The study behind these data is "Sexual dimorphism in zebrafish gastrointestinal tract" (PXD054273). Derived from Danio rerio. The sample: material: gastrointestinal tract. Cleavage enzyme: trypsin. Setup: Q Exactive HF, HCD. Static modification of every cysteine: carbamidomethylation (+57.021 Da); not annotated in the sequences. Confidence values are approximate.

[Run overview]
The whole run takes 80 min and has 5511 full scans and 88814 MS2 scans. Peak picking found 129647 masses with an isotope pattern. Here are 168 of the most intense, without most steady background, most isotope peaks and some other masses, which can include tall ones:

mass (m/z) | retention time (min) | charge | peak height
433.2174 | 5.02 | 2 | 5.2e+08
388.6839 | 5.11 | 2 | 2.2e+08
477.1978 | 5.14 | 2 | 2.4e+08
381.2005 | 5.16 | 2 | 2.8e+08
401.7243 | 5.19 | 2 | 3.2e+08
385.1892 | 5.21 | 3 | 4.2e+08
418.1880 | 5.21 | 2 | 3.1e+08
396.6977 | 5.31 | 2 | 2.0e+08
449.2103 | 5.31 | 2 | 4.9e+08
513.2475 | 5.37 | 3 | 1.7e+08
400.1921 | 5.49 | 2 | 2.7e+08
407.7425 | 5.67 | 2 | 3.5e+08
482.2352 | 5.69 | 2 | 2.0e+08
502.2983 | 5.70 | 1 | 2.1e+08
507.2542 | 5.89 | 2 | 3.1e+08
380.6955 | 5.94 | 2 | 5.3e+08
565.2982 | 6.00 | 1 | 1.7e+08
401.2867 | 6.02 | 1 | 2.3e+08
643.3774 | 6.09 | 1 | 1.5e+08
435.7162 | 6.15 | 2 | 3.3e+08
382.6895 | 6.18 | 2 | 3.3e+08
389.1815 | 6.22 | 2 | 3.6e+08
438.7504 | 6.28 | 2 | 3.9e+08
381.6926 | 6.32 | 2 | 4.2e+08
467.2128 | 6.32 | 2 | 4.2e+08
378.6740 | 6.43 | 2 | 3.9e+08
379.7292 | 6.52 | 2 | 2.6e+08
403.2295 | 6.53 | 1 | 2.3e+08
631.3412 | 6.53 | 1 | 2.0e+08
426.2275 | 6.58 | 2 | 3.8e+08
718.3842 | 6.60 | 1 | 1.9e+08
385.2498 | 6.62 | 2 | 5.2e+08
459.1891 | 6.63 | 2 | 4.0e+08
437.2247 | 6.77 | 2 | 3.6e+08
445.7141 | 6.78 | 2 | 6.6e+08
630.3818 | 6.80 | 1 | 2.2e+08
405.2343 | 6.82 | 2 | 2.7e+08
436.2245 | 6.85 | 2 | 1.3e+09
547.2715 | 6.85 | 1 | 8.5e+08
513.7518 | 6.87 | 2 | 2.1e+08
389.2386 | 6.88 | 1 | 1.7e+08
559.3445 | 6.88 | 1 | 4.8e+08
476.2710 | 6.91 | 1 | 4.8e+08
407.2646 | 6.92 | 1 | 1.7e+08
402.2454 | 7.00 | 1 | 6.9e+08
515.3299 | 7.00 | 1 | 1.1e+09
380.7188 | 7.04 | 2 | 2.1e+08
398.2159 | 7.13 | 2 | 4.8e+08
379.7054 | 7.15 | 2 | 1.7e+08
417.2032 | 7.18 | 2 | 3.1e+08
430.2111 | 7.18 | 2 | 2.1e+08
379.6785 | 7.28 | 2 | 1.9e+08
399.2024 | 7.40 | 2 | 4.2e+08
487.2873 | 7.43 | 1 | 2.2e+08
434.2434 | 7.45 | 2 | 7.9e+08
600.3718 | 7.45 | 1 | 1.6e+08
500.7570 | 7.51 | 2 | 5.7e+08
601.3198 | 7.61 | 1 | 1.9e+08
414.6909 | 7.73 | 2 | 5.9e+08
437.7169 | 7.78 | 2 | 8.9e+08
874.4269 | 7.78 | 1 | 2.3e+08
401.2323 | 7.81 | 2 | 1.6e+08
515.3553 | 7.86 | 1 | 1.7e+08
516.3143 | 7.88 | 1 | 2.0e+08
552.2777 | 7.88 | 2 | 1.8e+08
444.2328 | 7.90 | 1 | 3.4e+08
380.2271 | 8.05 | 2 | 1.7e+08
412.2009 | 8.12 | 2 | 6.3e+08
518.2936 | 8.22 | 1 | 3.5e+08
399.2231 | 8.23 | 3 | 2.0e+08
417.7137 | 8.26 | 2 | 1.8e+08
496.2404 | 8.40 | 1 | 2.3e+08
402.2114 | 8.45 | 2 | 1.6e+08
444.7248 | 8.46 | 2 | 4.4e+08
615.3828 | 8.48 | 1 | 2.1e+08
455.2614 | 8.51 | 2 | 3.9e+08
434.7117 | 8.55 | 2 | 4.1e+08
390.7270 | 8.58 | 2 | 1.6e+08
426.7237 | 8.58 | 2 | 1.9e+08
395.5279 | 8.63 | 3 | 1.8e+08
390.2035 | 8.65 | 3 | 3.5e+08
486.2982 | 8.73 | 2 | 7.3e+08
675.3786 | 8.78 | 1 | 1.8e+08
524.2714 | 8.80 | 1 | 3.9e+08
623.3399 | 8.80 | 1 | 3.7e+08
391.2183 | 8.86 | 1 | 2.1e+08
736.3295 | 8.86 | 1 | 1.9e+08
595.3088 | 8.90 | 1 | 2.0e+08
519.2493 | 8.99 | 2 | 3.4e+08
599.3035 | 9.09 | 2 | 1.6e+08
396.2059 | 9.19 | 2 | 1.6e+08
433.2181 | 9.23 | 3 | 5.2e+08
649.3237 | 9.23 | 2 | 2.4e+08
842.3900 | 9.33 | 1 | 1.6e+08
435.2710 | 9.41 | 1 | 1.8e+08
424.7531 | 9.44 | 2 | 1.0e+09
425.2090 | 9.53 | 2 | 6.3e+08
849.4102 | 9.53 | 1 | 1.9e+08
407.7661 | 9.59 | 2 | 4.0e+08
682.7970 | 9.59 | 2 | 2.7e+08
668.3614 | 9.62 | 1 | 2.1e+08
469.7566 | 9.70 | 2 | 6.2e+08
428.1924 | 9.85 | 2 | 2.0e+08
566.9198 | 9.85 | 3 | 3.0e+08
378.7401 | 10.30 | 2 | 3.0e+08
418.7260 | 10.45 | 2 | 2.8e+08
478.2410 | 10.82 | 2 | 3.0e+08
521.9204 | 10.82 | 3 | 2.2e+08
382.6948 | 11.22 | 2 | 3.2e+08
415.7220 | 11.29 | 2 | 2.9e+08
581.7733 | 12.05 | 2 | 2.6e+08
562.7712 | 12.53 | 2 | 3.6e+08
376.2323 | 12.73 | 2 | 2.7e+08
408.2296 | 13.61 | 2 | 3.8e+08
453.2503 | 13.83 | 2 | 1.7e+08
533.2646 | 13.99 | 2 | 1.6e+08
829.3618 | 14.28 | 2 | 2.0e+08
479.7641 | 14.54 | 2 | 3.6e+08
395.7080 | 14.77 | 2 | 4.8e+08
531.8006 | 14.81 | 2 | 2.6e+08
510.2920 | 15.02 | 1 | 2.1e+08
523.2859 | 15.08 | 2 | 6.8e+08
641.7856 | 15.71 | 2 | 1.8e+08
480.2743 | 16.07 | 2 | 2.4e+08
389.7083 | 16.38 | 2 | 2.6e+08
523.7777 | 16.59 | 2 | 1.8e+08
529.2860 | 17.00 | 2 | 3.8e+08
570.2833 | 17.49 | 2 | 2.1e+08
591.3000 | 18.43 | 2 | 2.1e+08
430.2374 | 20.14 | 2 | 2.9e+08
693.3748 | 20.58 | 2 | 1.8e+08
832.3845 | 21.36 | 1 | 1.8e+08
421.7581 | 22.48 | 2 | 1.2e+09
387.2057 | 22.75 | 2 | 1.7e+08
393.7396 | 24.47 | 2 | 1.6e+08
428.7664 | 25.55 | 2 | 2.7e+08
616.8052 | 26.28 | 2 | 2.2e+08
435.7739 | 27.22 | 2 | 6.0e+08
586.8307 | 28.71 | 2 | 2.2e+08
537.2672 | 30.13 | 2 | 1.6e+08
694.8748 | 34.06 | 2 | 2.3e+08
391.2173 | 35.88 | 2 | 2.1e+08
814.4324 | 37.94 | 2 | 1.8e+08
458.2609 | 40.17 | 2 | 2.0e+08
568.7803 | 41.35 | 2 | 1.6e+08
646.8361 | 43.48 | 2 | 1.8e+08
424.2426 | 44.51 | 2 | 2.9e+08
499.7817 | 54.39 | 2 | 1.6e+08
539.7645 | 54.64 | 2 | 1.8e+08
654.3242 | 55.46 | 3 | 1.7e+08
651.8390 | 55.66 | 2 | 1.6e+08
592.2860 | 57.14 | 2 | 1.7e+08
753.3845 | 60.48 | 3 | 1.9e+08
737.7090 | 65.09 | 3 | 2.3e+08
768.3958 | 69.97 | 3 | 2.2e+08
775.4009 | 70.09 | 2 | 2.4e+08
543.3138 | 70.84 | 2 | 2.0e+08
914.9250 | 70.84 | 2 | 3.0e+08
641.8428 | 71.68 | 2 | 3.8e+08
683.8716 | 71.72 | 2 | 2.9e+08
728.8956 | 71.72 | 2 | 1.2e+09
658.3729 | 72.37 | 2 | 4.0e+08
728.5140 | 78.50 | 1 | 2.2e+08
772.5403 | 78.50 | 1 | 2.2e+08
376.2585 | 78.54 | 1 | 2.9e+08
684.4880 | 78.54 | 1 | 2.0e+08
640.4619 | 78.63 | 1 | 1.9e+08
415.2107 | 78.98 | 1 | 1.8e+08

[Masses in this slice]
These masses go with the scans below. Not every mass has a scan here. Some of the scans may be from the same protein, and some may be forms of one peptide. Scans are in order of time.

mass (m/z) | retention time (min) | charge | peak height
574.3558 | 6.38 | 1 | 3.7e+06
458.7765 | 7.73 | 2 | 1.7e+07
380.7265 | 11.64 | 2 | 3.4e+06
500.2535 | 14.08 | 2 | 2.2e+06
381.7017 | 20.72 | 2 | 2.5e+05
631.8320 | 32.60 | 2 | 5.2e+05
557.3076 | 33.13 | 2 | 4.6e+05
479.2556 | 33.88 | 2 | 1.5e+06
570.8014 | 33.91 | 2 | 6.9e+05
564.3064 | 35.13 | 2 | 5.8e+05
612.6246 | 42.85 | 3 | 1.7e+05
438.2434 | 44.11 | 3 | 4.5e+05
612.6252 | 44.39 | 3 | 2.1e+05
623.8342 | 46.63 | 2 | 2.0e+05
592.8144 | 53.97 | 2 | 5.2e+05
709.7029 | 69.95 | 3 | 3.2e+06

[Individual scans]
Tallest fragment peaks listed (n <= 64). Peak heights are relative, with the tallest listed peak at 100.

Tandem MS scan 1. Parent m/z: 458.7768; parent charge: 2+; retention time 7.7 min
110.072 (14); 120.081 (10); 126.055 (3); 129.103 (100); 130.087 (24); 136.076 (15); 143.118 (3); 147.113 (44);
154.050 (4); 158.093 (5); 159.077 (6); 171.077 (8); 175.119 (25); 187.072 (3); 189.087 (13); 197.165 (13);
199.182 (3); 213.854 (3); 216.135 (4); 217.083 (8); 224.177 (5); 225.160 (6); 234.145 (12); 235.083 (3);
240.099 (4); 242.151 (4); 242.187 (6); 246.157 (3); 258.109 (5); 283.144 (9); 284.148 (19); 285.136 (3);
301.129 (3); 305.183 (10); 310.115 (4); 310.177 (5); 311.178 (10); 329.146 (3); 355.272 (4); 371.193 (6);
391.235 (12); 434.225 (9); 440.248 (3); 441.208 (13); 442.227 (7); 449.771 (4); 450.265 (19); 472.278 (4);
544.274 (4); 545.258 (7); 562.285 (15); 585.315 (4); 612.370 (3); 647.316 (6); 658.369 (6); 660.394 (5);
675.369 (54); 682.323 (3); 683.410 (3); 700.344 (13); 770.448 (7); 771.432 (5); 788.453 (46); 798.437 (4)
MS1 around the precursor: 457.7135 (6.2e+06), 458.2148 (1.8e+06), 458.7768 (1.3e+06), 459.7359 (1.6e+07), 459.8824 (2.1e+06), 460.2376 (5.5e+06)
Top candidate: KLIQEASK (high, 99%)
From: Family with sequence similarity 83 member Fb (fam83fb, A0A0R4IIC5)
Marked peaks: y1-H2O (129.10) | y1-NH3 (130.09) | y1 (147.11) | int(AS) (159.08) | y2-H2O (216.14) | b2-H2O (224.18) | b2-NH3 (225.16) | y2 (234.15) | int(QE-H2O) (240.10) | int(IQ) (242.15) | b2 (242.19) | int(QE) (258.11) | y3 (305.18) | int(QEA) (329.15) | b3 (355.27) | int(IQE) (371.19) | y4 (434.23) | int(IQEA) (442.23) | precursor-H2O^2 (449.77) | precursor-NH3^2 (450.27) | y5-H2O (544.27) | y5-NH3 (545.26) | y5 (562.29) | b5 (612.37) | y6 (675.37) | b6 (683.41) | b7 (770.45) | y7-NH3 (771.43) | y7 (788.45)

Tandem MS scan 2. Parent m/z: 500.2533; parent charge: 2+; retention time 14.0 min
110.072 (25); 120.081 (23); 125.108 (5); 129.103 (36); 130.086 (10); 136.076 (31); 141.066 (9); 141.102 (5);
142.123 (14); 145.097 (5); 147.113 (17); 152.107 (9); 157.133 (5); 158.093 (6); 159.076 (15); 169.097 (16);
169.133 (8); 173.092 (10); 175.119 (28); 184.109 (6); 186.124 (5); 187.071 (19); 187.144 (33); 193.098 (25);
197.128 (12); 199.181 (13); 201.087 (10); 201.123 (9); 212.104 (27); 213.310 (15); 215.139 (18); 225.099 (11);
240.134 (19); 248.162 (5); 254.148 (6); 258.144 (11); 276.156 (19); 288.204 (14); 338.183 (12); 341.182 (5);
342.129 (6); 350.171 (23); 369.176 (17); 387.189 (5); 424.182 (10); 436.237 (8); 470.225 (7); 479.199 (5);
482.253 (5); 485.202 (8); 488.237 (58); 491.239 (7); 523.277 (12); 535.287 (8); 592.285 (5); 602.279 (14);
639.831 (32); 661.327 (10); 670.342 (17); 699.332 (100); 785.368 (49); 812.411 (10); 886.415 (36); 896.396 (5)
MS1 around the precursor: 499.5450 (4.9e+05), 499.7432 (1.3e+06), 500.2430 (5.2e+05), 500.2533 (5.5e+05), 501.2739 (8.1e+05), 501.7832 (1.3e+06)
Top candidate: LTDFSSTTK (high, 99%)
From: procollagen-proline 4-dioxygenase (LOC557059, Q1RLP2)
Marked peaks: imm. F (120.08) | y1-H2O (129.10) | y1-NH3 (130.09) | y1 (147.11) | a2 (187.14) | b2-H2O (197.13) | b2 (215.14) | y2 (248.16) | y4 (436.24) | y5 (523.28) | y6 (670.34) | y7 (785.37) | y8 (886.42)

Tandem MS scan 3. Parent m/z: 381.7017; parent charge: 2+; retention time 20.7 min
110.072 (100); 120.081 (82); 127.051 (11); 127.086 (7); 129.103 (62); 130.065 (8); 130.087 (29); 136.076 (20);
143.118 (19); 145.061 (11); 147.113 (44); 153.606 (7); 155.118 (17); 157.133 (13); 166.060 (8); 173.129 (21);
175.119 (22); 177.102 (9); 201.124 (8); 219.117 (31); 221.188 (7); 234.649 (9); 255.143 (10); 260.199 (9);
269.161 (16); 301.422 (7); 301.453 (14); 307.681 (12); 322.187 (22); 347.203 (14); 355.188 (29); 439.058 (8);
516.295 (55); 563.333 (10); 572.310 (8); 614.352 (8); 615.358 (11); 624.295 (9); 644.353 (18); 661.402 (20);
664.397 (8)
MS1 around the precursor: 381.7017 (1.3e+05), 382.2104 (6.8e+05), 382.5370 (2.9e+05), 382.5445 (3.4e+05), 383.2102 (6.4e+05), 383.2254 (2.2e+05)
Top candidate: no reliable match

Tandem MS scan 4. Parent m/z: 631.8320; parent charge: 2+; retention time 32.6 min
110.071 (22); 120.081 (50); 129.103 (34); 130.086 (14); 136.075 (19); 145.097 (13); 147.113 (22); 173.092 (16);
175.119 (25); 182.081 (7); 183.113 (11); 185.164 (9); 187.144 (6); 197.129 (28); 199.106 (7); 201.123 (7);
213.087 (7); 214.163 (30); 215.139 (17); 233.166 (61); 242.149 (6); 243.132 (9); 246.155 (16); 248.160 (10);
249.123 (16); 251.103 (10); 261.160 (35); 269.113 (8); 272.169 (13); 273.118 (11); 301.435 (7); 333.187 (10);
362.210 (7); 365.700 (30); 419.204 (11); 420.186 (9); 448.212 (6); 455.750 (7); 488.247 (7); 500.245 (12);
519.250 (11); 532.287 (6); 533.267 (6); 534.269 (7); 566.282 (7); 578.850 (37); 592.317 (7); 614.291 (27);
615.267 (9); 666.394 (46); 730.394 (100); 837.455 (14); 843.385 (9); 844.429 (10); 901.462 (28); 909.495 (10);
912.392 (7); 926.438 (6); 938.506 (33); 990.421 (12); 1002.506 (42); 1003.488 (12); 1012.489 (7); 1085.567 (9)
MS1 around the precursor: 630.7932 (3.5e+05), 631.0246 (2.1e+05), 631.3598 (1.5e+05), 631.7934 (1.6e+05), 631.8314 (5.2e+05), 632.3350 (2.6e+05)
Top candidate: IFTGNPTIM(ox)PR (high, 99%)
From: Peroxisomal N(1)-acetyl-spermine/spermidine oxidase (paox, B8JJQ4)
Marked peaks: imm. F (120.08) | y1 (175.12) | a2 (233.17) | b2 (261.16) | y2 (272.17) | int(TGN) (273.12) | b3 (362.21) | y6^2 (365.70) | y3 (419.20) | int(FTGN) (420.19) | y4 (532.29) | b5 (533.27) | y10-H2O^2 (566.28) | y6-CH4SO (666.39) | y6 (730.39) | y8-CH4SO (837.46) | y7 (844.43) | y8 (901.46) | y9-CH4SO (938.51) | y9 (1002.51)

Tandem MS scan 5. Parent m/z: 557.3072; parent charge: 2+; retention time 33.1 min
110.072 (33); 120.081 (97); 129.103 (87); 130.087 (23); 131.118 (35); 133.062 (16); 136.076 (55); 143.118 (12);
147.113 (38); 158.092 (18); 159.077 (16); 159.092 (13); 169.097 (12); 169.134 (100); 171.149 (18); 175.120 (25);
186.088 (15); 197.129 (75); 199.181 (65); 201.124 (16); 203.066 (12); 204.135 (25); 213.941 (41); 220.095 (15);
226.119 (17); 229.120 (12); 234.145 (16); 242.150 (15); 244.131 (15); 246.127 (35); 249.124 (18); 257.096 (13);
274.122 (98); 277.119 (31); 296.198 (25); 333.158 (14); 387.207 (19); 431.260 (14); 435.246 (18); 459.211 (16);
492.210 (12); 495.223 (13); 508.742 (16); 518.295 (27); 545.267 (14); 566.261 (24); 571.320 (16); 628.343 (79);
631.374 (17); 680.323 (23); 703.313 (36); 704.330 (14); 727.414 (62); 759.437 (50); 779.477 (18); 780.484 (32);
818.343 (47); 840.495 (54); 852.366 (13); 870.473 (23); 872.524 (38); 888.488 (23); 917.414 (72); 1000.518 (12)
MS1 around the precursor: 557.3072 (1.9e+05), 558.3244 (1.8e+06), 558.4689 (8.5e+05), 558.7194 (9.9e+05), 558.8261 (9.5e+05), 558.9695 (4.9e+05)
Top candidate: ICIVGPNGVGK (high, 99%)
From: ATP-binding cassette sub-family F member 1 (abcf1, Q6NV15)
Marked peaks: y1-H2O (129.10) | y1-NH3 (130.09) | y1 (147.11) | y2 (204.14) | a2 (246.13) | b2 (274.12) | b3 (387.21) | y6 (571.32) | y7 (628.34) | y8 (727.41) | y9 (840.50) | y10 (1000.52)

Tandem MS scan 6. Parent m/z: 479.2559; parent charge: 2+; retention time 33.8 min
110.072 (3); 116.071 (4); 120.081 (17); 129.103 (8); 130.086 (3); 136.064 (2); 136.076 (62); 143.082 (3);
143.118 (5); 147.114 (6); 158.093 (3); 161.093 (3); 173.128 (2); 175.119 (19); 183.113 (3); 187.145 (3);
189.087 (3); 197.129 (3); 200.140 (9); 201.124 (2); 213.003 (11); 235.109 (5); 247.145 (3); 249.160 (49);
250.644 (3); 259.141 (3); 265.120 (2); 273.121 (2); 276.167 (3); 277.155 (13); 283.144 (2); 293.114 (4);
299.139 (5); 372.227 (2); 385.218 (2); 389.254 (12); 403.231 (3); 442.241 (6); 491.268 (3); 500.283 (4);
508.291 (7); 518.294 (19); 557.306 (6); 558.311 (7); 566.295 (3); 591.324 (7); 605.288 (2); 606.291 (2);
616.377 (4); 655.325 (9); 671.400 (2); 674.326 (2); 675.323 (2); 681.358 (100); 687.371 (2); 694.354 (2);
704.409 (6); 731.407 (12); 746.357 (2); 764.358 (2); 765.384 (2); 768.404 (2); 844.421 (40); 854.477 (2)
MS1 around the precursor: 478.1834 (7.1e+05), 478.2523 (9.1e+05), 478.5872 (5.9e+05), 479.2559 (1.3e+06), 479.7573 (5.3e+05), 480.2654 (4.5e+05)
Top candidate: IYYELTR (high, 99%)
From: 2-oxoglutarate dehydrogenase complex component E1 (ogdha, A0A8M2BJT5)
Marked peaks: imm. Y (136.08) | y1-NH3 (158.09) | y1 (175.12) | a2 (249.16) | y4-H2O^2 (250.64) | int(YE-CO) (265.12) | y2 (276.17) | b2 (277.16) | int(YE) (293.11) | y3-NH3 (372.23) | y3 (389.25) | y4-H2O (500.28) | y4 (518.29) | y5 (681.36) | b6-H2O (765.38) | y6 (844.42)

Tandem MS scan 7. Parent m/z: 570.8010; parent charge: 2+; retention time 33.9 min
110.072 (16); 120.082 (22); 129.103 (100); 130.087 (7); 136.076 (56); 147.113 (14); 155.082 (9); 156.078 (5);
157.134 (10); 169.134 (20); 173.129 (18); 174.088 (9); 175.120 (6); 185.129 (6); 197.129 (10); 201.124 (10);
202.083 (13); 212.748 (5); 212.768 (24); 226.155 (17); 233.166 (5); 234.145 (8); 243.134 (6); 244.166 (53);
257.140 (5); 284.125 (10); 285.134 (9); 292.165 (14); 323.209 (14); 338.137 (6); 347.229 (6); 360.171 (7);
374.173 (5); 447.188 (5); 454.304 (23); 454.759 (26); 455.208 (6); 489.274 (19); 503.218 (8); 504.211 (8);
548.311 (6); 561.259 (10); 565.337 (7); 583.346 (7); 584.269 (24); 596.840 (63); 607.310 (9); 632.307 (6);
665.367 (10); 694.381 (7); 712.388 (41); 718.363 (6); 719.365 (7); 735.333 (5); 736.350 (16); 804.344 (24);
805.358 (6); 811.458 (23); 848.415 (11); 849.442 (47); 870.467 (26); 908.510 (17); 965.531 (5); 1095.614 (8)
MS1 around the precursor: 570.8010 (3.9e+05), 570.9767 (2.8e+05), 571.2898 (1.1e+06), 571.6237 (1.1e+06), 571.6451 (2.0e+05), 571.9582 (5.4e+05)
Top candidate: YKLEMEISK (high, 99%)
From: Olfactomedin-4 isoform X2 (olfm4.1, A0AC58HP63)
Marked peaks: y1-H2O (129.10) | y1-NH3 (130.09) | imm. Y (136.08) | y1 (147.11) | y2 (234.15) | b2 (292.17) | y3 (347.23) | y6-NH3^2 (360.17) | int(LEM) (374.17) | y8^2 (489.27) | int(LEME) (503.22) | y5 (607.31) | y6 (736.35) | y7 (849.44)
Probable co-eluting peptide: GDKPADYGPVEEPLPK/3 at m/z 571.29, with y2 (244.17) | y4 (454.30) | y5 (583.35) | b6 (584.27) | y6 (712.39) | y7 (811.46) | y8 (908.51) | y9 (965.53)

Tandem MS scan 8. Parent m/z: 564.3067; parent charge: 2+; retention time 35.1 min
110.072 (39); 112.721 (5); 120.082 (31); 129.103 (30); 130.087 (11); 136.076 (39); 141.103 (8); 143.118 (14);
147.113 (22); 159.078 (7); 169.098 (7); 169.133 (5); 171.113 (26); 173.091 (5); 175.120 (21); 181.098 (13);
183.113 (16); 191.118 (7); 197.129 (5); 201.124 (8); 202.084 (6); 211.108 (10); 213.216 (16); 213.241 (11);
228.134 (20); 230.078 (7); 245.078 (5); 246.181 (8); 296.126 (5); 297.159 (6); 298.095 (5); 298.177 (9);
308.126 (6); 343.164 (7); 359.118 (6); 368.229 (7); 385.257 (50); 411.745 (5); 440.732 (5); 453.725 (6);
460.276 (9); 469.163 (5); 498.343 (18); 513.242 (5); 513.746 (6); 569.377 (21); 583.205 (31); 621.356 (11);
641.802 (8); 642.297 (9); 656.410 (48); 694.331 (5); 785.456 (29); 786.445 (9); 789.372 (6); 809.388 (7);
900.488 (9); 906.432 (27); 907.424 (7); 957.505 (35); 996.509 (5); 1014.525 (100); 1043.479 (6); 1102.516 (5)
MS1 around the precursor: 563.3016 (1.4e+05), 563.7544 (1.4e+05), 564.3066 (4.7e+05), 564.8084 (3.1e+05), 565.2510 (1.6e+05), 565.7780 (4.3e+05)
Top candidate: IGGDESALPLR (high, 99%)
From: 2-oxoglutarate dehydrogenase complex component E1 (ogdha, A0A8M2BJT5)
Marked peaks: a2 (143.12) | int(SA) (159.08) | b2 (171.11) | y1 (175.12) | b3 (228.13) | int(GGD) (230.08) | int(DE) (245.08) | b4 (343.16) | int(GGDE) (359.12) | y3-NH3 (368.23) | y3 (385.26) | y4 (498.34) | y5 (569.38) | y6 (656.41) | y7 (785.46) | y8 (900.49) | y9 (957.51) | y10-H2O (996.51) | y10 (1014.53)

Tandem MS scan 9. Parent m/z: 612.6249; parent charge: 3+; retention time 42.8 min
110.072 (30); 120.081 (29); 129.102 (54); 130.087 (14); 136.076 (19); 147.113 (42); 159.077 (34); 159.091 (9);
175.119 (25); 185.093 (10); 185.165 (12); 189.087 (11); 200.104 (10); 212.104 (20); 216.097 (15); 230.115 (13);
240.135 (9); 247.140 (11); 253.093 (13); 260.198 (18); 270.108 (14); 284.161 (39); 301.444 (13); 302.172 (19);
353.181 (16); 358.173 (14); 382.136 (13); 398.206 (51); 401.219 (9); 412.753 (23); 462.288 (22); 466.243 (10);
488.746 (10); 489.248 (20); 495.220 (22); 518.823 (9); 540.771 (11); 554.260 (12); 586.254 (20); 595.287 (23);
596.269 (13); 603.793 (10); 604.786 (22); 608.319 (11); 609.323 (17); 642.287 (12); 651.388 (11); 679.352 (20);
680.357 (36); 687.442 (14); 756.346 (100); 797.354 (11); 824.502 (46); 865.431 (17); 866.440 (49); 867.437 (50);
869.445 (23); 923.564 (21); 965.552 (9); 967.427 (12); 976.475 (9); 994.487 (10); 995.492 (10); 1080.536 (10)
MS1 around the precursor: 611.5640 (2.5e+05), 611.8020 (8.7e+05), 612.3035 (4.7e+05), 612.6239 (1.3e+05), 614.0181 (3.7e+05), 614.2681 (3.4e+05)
Top candidate: HDEIFNPNIGICNHR (high, 99%)
From: Olfactomedin-4 isoform X2 (olfm4.1, A0AC58HP63)
Marked peaks: imm. H (110.07) | imm. F (120.08) | y1 (175.12) | b2 (253.09) | b3 (382.14) | b4 (495.22) | y9^2 (540.77) | y4 (586.25) | b5 (642.29) | y7 (869.45) | b8 (967.43) | y9 (1080.54)

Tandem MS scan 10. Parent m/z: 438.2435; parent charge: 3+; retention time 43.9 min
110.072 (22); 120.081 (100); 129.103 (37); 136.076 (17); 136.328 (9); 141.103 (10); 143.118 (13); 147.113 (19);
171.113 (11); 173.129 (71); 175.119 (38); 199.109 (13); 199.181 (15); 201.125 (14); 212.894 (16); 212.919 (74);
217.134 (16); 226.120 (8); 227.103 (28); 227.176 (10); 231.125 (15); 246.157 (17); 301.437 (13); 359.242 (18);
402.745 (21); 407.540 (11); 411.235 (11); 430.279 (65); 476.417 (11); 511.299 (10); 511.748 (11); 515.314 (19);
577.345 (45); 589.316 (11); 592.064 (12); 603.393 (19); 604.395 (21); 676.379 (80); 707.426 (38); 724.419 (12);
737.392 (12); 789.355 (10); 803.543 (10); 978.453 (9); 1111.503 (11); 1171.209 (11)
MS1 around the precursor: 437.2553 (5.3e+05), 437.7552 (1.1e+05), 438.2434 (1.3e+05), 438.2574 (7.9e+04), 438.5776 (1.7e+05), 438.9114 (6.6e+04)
Top candidate: KHPEPFFALAR (high, 99%)
From: NAD-dependent protein deacetylase sirtuin-2 isoform X1 (sirt2, A0AC58HA43)
Marked peaks: imm. H (110.07) | imm. F (120.08) | y1 (175.12) | y2 (246.16) | y3 (359.24) | y7^2 (411.24) | y4 (430.28) | y5 (577.35) | b5 (589.32) | y6 (724.42)

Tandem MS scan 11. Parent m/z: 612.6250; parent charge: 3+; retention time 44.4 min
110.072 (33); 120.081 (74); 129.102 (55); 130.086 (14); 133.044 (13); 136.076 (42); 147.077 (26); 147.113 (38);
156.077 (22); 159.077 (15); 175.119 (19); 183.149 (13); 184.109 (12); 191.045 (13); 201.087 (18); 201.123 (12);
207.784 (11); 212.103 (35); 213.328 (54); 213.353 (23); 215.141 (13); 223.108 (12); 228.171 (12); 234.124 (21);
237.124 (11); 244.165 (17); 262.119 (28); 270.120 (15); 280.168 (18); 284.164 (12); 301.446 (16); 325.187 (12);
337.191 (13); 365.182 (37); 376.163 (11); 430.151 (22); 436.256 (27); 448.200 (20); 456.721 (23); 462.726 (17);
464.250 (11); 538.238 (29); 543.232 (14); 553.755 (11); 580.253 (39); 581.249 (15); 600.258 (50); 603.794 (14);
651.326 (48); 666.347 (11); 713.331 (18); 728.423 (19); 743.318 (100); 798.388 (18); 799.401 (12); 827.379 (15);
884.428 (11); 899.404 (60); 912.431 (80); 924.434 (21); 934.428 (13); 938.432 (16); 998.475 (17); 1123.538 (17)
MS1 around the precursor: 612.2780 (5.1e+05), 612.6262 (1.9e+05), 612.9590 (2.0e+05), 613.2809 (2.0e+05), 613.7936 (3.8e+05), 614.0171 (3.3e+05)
Top candidate: RHDEIFNPNIGICNH (high, 99%)
From: Olfactomedin-4 isoform X2 (olfm4.1, A0AC58HP63)
Marked peaks: imm. H (110.07) | imm. F (120.08) | imm. C(cam) (133.04) | y1 (156.08) | y2 (270.12) | int(PNI) (325.19) | y3 (430.15) | b7-NH3^2 (448.20) | b7^2 (456.72) | y8^2 (462.73) | b4 (538.24) | y4 (543.23) | b9-NH3^2 (553.76) | y5 (600.26) | b5 (651.33) | y6 (713.33) | b6 (798.39) | y7 (827.38) | b7 (912.43) | y8 (924.43) | b9 (1123.54)

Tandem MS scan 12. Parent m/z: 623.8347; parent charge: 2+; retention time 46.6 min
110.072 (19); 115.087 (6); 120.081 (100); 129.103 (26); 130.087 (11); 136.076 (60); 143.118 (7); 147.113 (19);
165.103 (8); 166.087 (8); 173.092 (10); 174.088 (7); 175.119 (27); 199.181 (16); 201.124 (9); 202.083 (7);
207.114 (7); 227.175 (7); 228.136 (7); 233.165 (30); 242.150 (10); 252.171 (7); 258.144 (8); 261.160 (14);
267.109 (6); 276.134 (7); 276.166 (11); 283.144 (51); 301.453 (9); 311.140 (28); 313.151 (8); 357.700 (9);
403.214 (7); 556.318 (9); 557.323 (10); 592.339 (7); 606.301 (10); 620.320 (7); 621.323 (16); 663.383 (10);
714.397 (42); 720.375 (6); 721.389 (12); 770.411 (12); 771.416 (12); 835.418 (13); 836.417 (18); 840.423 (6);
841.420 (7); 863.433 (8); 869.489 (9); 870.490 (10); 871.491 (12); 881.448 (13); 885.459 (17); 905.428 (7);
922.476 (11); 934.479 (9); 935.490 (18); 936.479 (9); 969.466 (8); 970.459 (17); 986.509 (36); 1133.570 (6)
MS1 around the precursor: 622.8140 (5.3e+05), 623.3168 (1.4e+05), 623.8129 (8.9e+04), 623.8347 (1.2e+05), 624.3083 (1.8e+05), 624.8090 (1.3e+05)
Against scan 4, this peptide measures about 15.99 Da lighter. The peaks in common include scan 4's b2 and y1. Moved by the same mass, divided by the ion's charge: that scan's y3 to 403.21, y6 to 714.40, y6^2 to 357.70, y8 to 885.46, y9 to 986.51.
Top candidate: IFTGNPTIMPR (high, 98%)
From: Peroxisomal N(1)-acetyl-spermine/spermidine oxidase (paox, B8JJQ4)
Marked peaks: imm. F (120.08) | y1 (175.12) | a2 (233.17) | b2 (261.16) | int(NPT) (313.15) | y6^2 (357.70) | y3 (403.21) | y6 (714.40) | y8 (885.46) | y9-NH3 (969.47) | y9 (986.51) | y10 (1133.57)

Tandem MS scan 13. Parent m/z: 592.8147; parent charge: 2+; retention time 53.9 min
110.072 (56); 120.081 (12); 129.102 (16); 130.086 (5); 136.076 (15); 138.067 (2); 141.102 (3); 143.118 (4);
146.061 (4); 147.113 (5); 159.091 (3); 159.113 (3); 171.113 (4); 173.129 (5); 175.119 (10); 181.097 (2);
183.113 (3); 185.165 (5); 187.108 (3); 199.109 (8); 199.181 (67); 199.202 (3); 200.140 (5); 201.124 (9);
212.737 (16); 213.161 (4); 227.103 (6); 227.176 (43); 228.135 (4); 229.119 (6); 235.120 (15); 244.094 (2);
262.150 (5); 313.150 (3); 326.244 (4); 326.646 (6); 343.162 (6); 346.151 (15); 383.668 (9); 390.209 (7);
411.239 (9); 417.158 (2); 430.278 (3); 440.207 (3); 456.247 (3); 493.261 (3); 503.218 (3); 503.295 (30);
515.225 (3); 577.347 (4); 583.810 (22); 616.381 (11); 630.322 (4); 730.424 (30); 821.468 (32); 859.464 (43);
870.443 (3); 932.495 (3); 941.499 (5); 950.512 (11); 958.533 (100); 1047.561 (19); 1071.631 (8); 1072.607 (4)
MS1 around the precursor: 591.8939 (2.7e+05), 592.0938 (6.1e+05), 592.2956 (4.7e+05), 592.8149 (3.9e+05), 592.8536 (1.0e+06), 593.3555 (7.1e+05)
Relative to scan 10, the neutral mass is about 128.09 Da lighter. Recurring here: that scan's y1, y4, y5 and y7^2.
Top candidate: HPEPFFALAR (high, 99%)
From: NAD-dependent protein deacetylase sirtuin-2 isoform X1 (sirt2, A0AC58HA43)
Marked peaks: imm. H (110.07) | imm. F (120.08) | y1 (175.12) | b2 (235.12) | b3-H2O (346.15) | y7^2 (411.24) | y4 (430.28) | y5 (577.35) | precursor-H2O^2 (583.81) | y7 (821.47) | y8-H2O (932.50) | y8 (950.51) | y9 (1047.56)
Probable co-eluting peptide: IIVENIIQSR/2 at m/z 592.85, with b2 (227.18) | y2 (262.15) | b3 (326.24) | y3 (390.21) | y4 (503.30) | y5 (616.38) | y6 (730.42) | y7 (859.46) | y8 (958.53)

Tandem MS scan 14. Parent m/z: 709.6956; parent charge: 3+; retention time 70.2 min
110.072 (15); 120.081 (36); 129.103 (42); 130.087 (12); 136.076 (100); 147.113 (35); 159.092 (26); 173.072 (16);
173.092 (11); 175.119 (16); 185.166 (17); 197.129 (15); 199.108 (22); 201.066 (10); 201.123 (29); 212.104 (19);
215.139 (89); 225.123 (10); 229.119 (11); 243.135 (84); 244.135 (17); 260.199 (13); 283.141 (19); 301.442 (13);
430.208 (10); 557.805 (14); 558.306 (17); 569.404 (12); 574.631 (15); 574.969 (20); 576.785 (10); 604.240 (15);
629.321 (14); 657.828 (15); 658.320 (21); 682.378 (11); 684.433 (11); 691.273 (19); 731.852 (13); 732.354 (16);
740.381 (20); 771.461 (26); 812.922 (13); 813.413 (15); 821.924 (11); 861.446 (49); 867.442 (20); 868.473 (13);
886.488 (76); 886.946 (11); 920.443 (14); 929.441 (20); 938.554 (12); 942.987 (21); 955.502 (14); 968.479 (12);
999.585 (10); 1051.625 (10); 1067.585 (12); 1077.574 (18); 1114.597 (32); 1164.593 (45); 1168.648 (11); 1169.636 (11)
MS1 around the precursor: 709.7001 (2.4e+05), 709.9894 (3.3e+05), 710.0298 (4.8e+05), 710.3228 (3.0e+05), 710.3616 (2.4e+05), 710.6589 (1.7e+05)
Top candidate: ELYPGQFKPTVCHYFIK (fairly high, 90%)
From: NAD-dependent protein deacetylase sirtuin-2 isoform X1 (sirt2, A0AC58HA43)
Marked peaks: imm. H (110.07) | imm. F (120.08) | y1-H2O (129.10) | y1-NH3 (130.09) | imm. Y (136.08) | y1 (147.11) | a2 (215.14) | b2-H2O (225.12) | b2 (243.14) | y2 (260.20) | int(PGQ) (283.14) | int(PGQF) (430.21) | int(PGQFK) (558.31) | y14^3 (574.63) | y14^3 M+1 (574.97) | y13^2 (812.92) | y14^2 (861.45) | y15^2 (942.99) | y9 (1164.59)

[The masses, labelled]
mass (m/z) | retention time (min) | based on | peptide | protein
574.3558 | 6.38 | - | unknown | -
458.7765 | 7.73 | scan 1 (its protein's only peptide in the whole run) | KLIQEASK | fam83fb (rests on one peptide)
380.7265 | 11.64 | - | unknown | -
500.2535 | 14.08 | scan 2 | LTDFSSTTK | procollagen-proline 4-dioxygenase (Q1RLP2)
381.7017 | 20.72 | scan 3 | unknown | -
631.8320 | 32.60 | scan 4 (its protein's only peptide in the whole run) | IFTGNPTIM(ox)PR | paox (rests on one peptide)
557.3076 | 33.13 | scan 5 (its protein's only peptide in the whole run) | ICIVGPNGVGK | abcf1 (rests on one peptide)
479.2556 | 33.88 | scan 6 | IYYELTR | ogdha
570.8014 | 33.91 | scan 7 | YKLEMEISK | olfm4.1
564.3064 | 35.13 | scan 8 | IGGDESALPLR | ogdha
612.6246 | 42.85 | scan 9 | HDEIFNPNIGICNHR | olfm4.1
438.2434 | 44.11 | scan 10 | KHPEPFFALAR | sirt2
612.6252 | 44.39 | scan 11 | RHDEIFNPNIGICNH | olfm4.1
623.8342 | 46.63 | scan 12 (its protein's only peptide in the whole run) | IFTGNPTIMPR | paox (rests on one peptide)
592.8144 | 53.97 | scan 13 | HPEPFFALAR | sirt2
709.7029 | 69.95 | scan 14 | ELYPGQFKPTVCHYFIK | sirt2

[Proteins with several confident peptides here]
- Scans 6 and 8: 2 peptides of 2-oxoglutarate dehydrogenase complex component E1 (ogdha, A0A8M2BJT5). These scans cover residues 226-236 and 939-945 of its 1054 residues.
- Scans 7, 9 and 11: 3 peptides of Olfactomedin-4 isoform X2 (olfm4.1, A0AC58HP63). These scans cover residues 56-64 and 175-190 of its 461 residues.
- Scans 10, 13 and 14: 3 peptides of NAD-dependent protein deacetylase sirtuin-2 isoform X1 (sirt2, A0AC58HA43). These scans cover residues 88-115 of its 343 residues.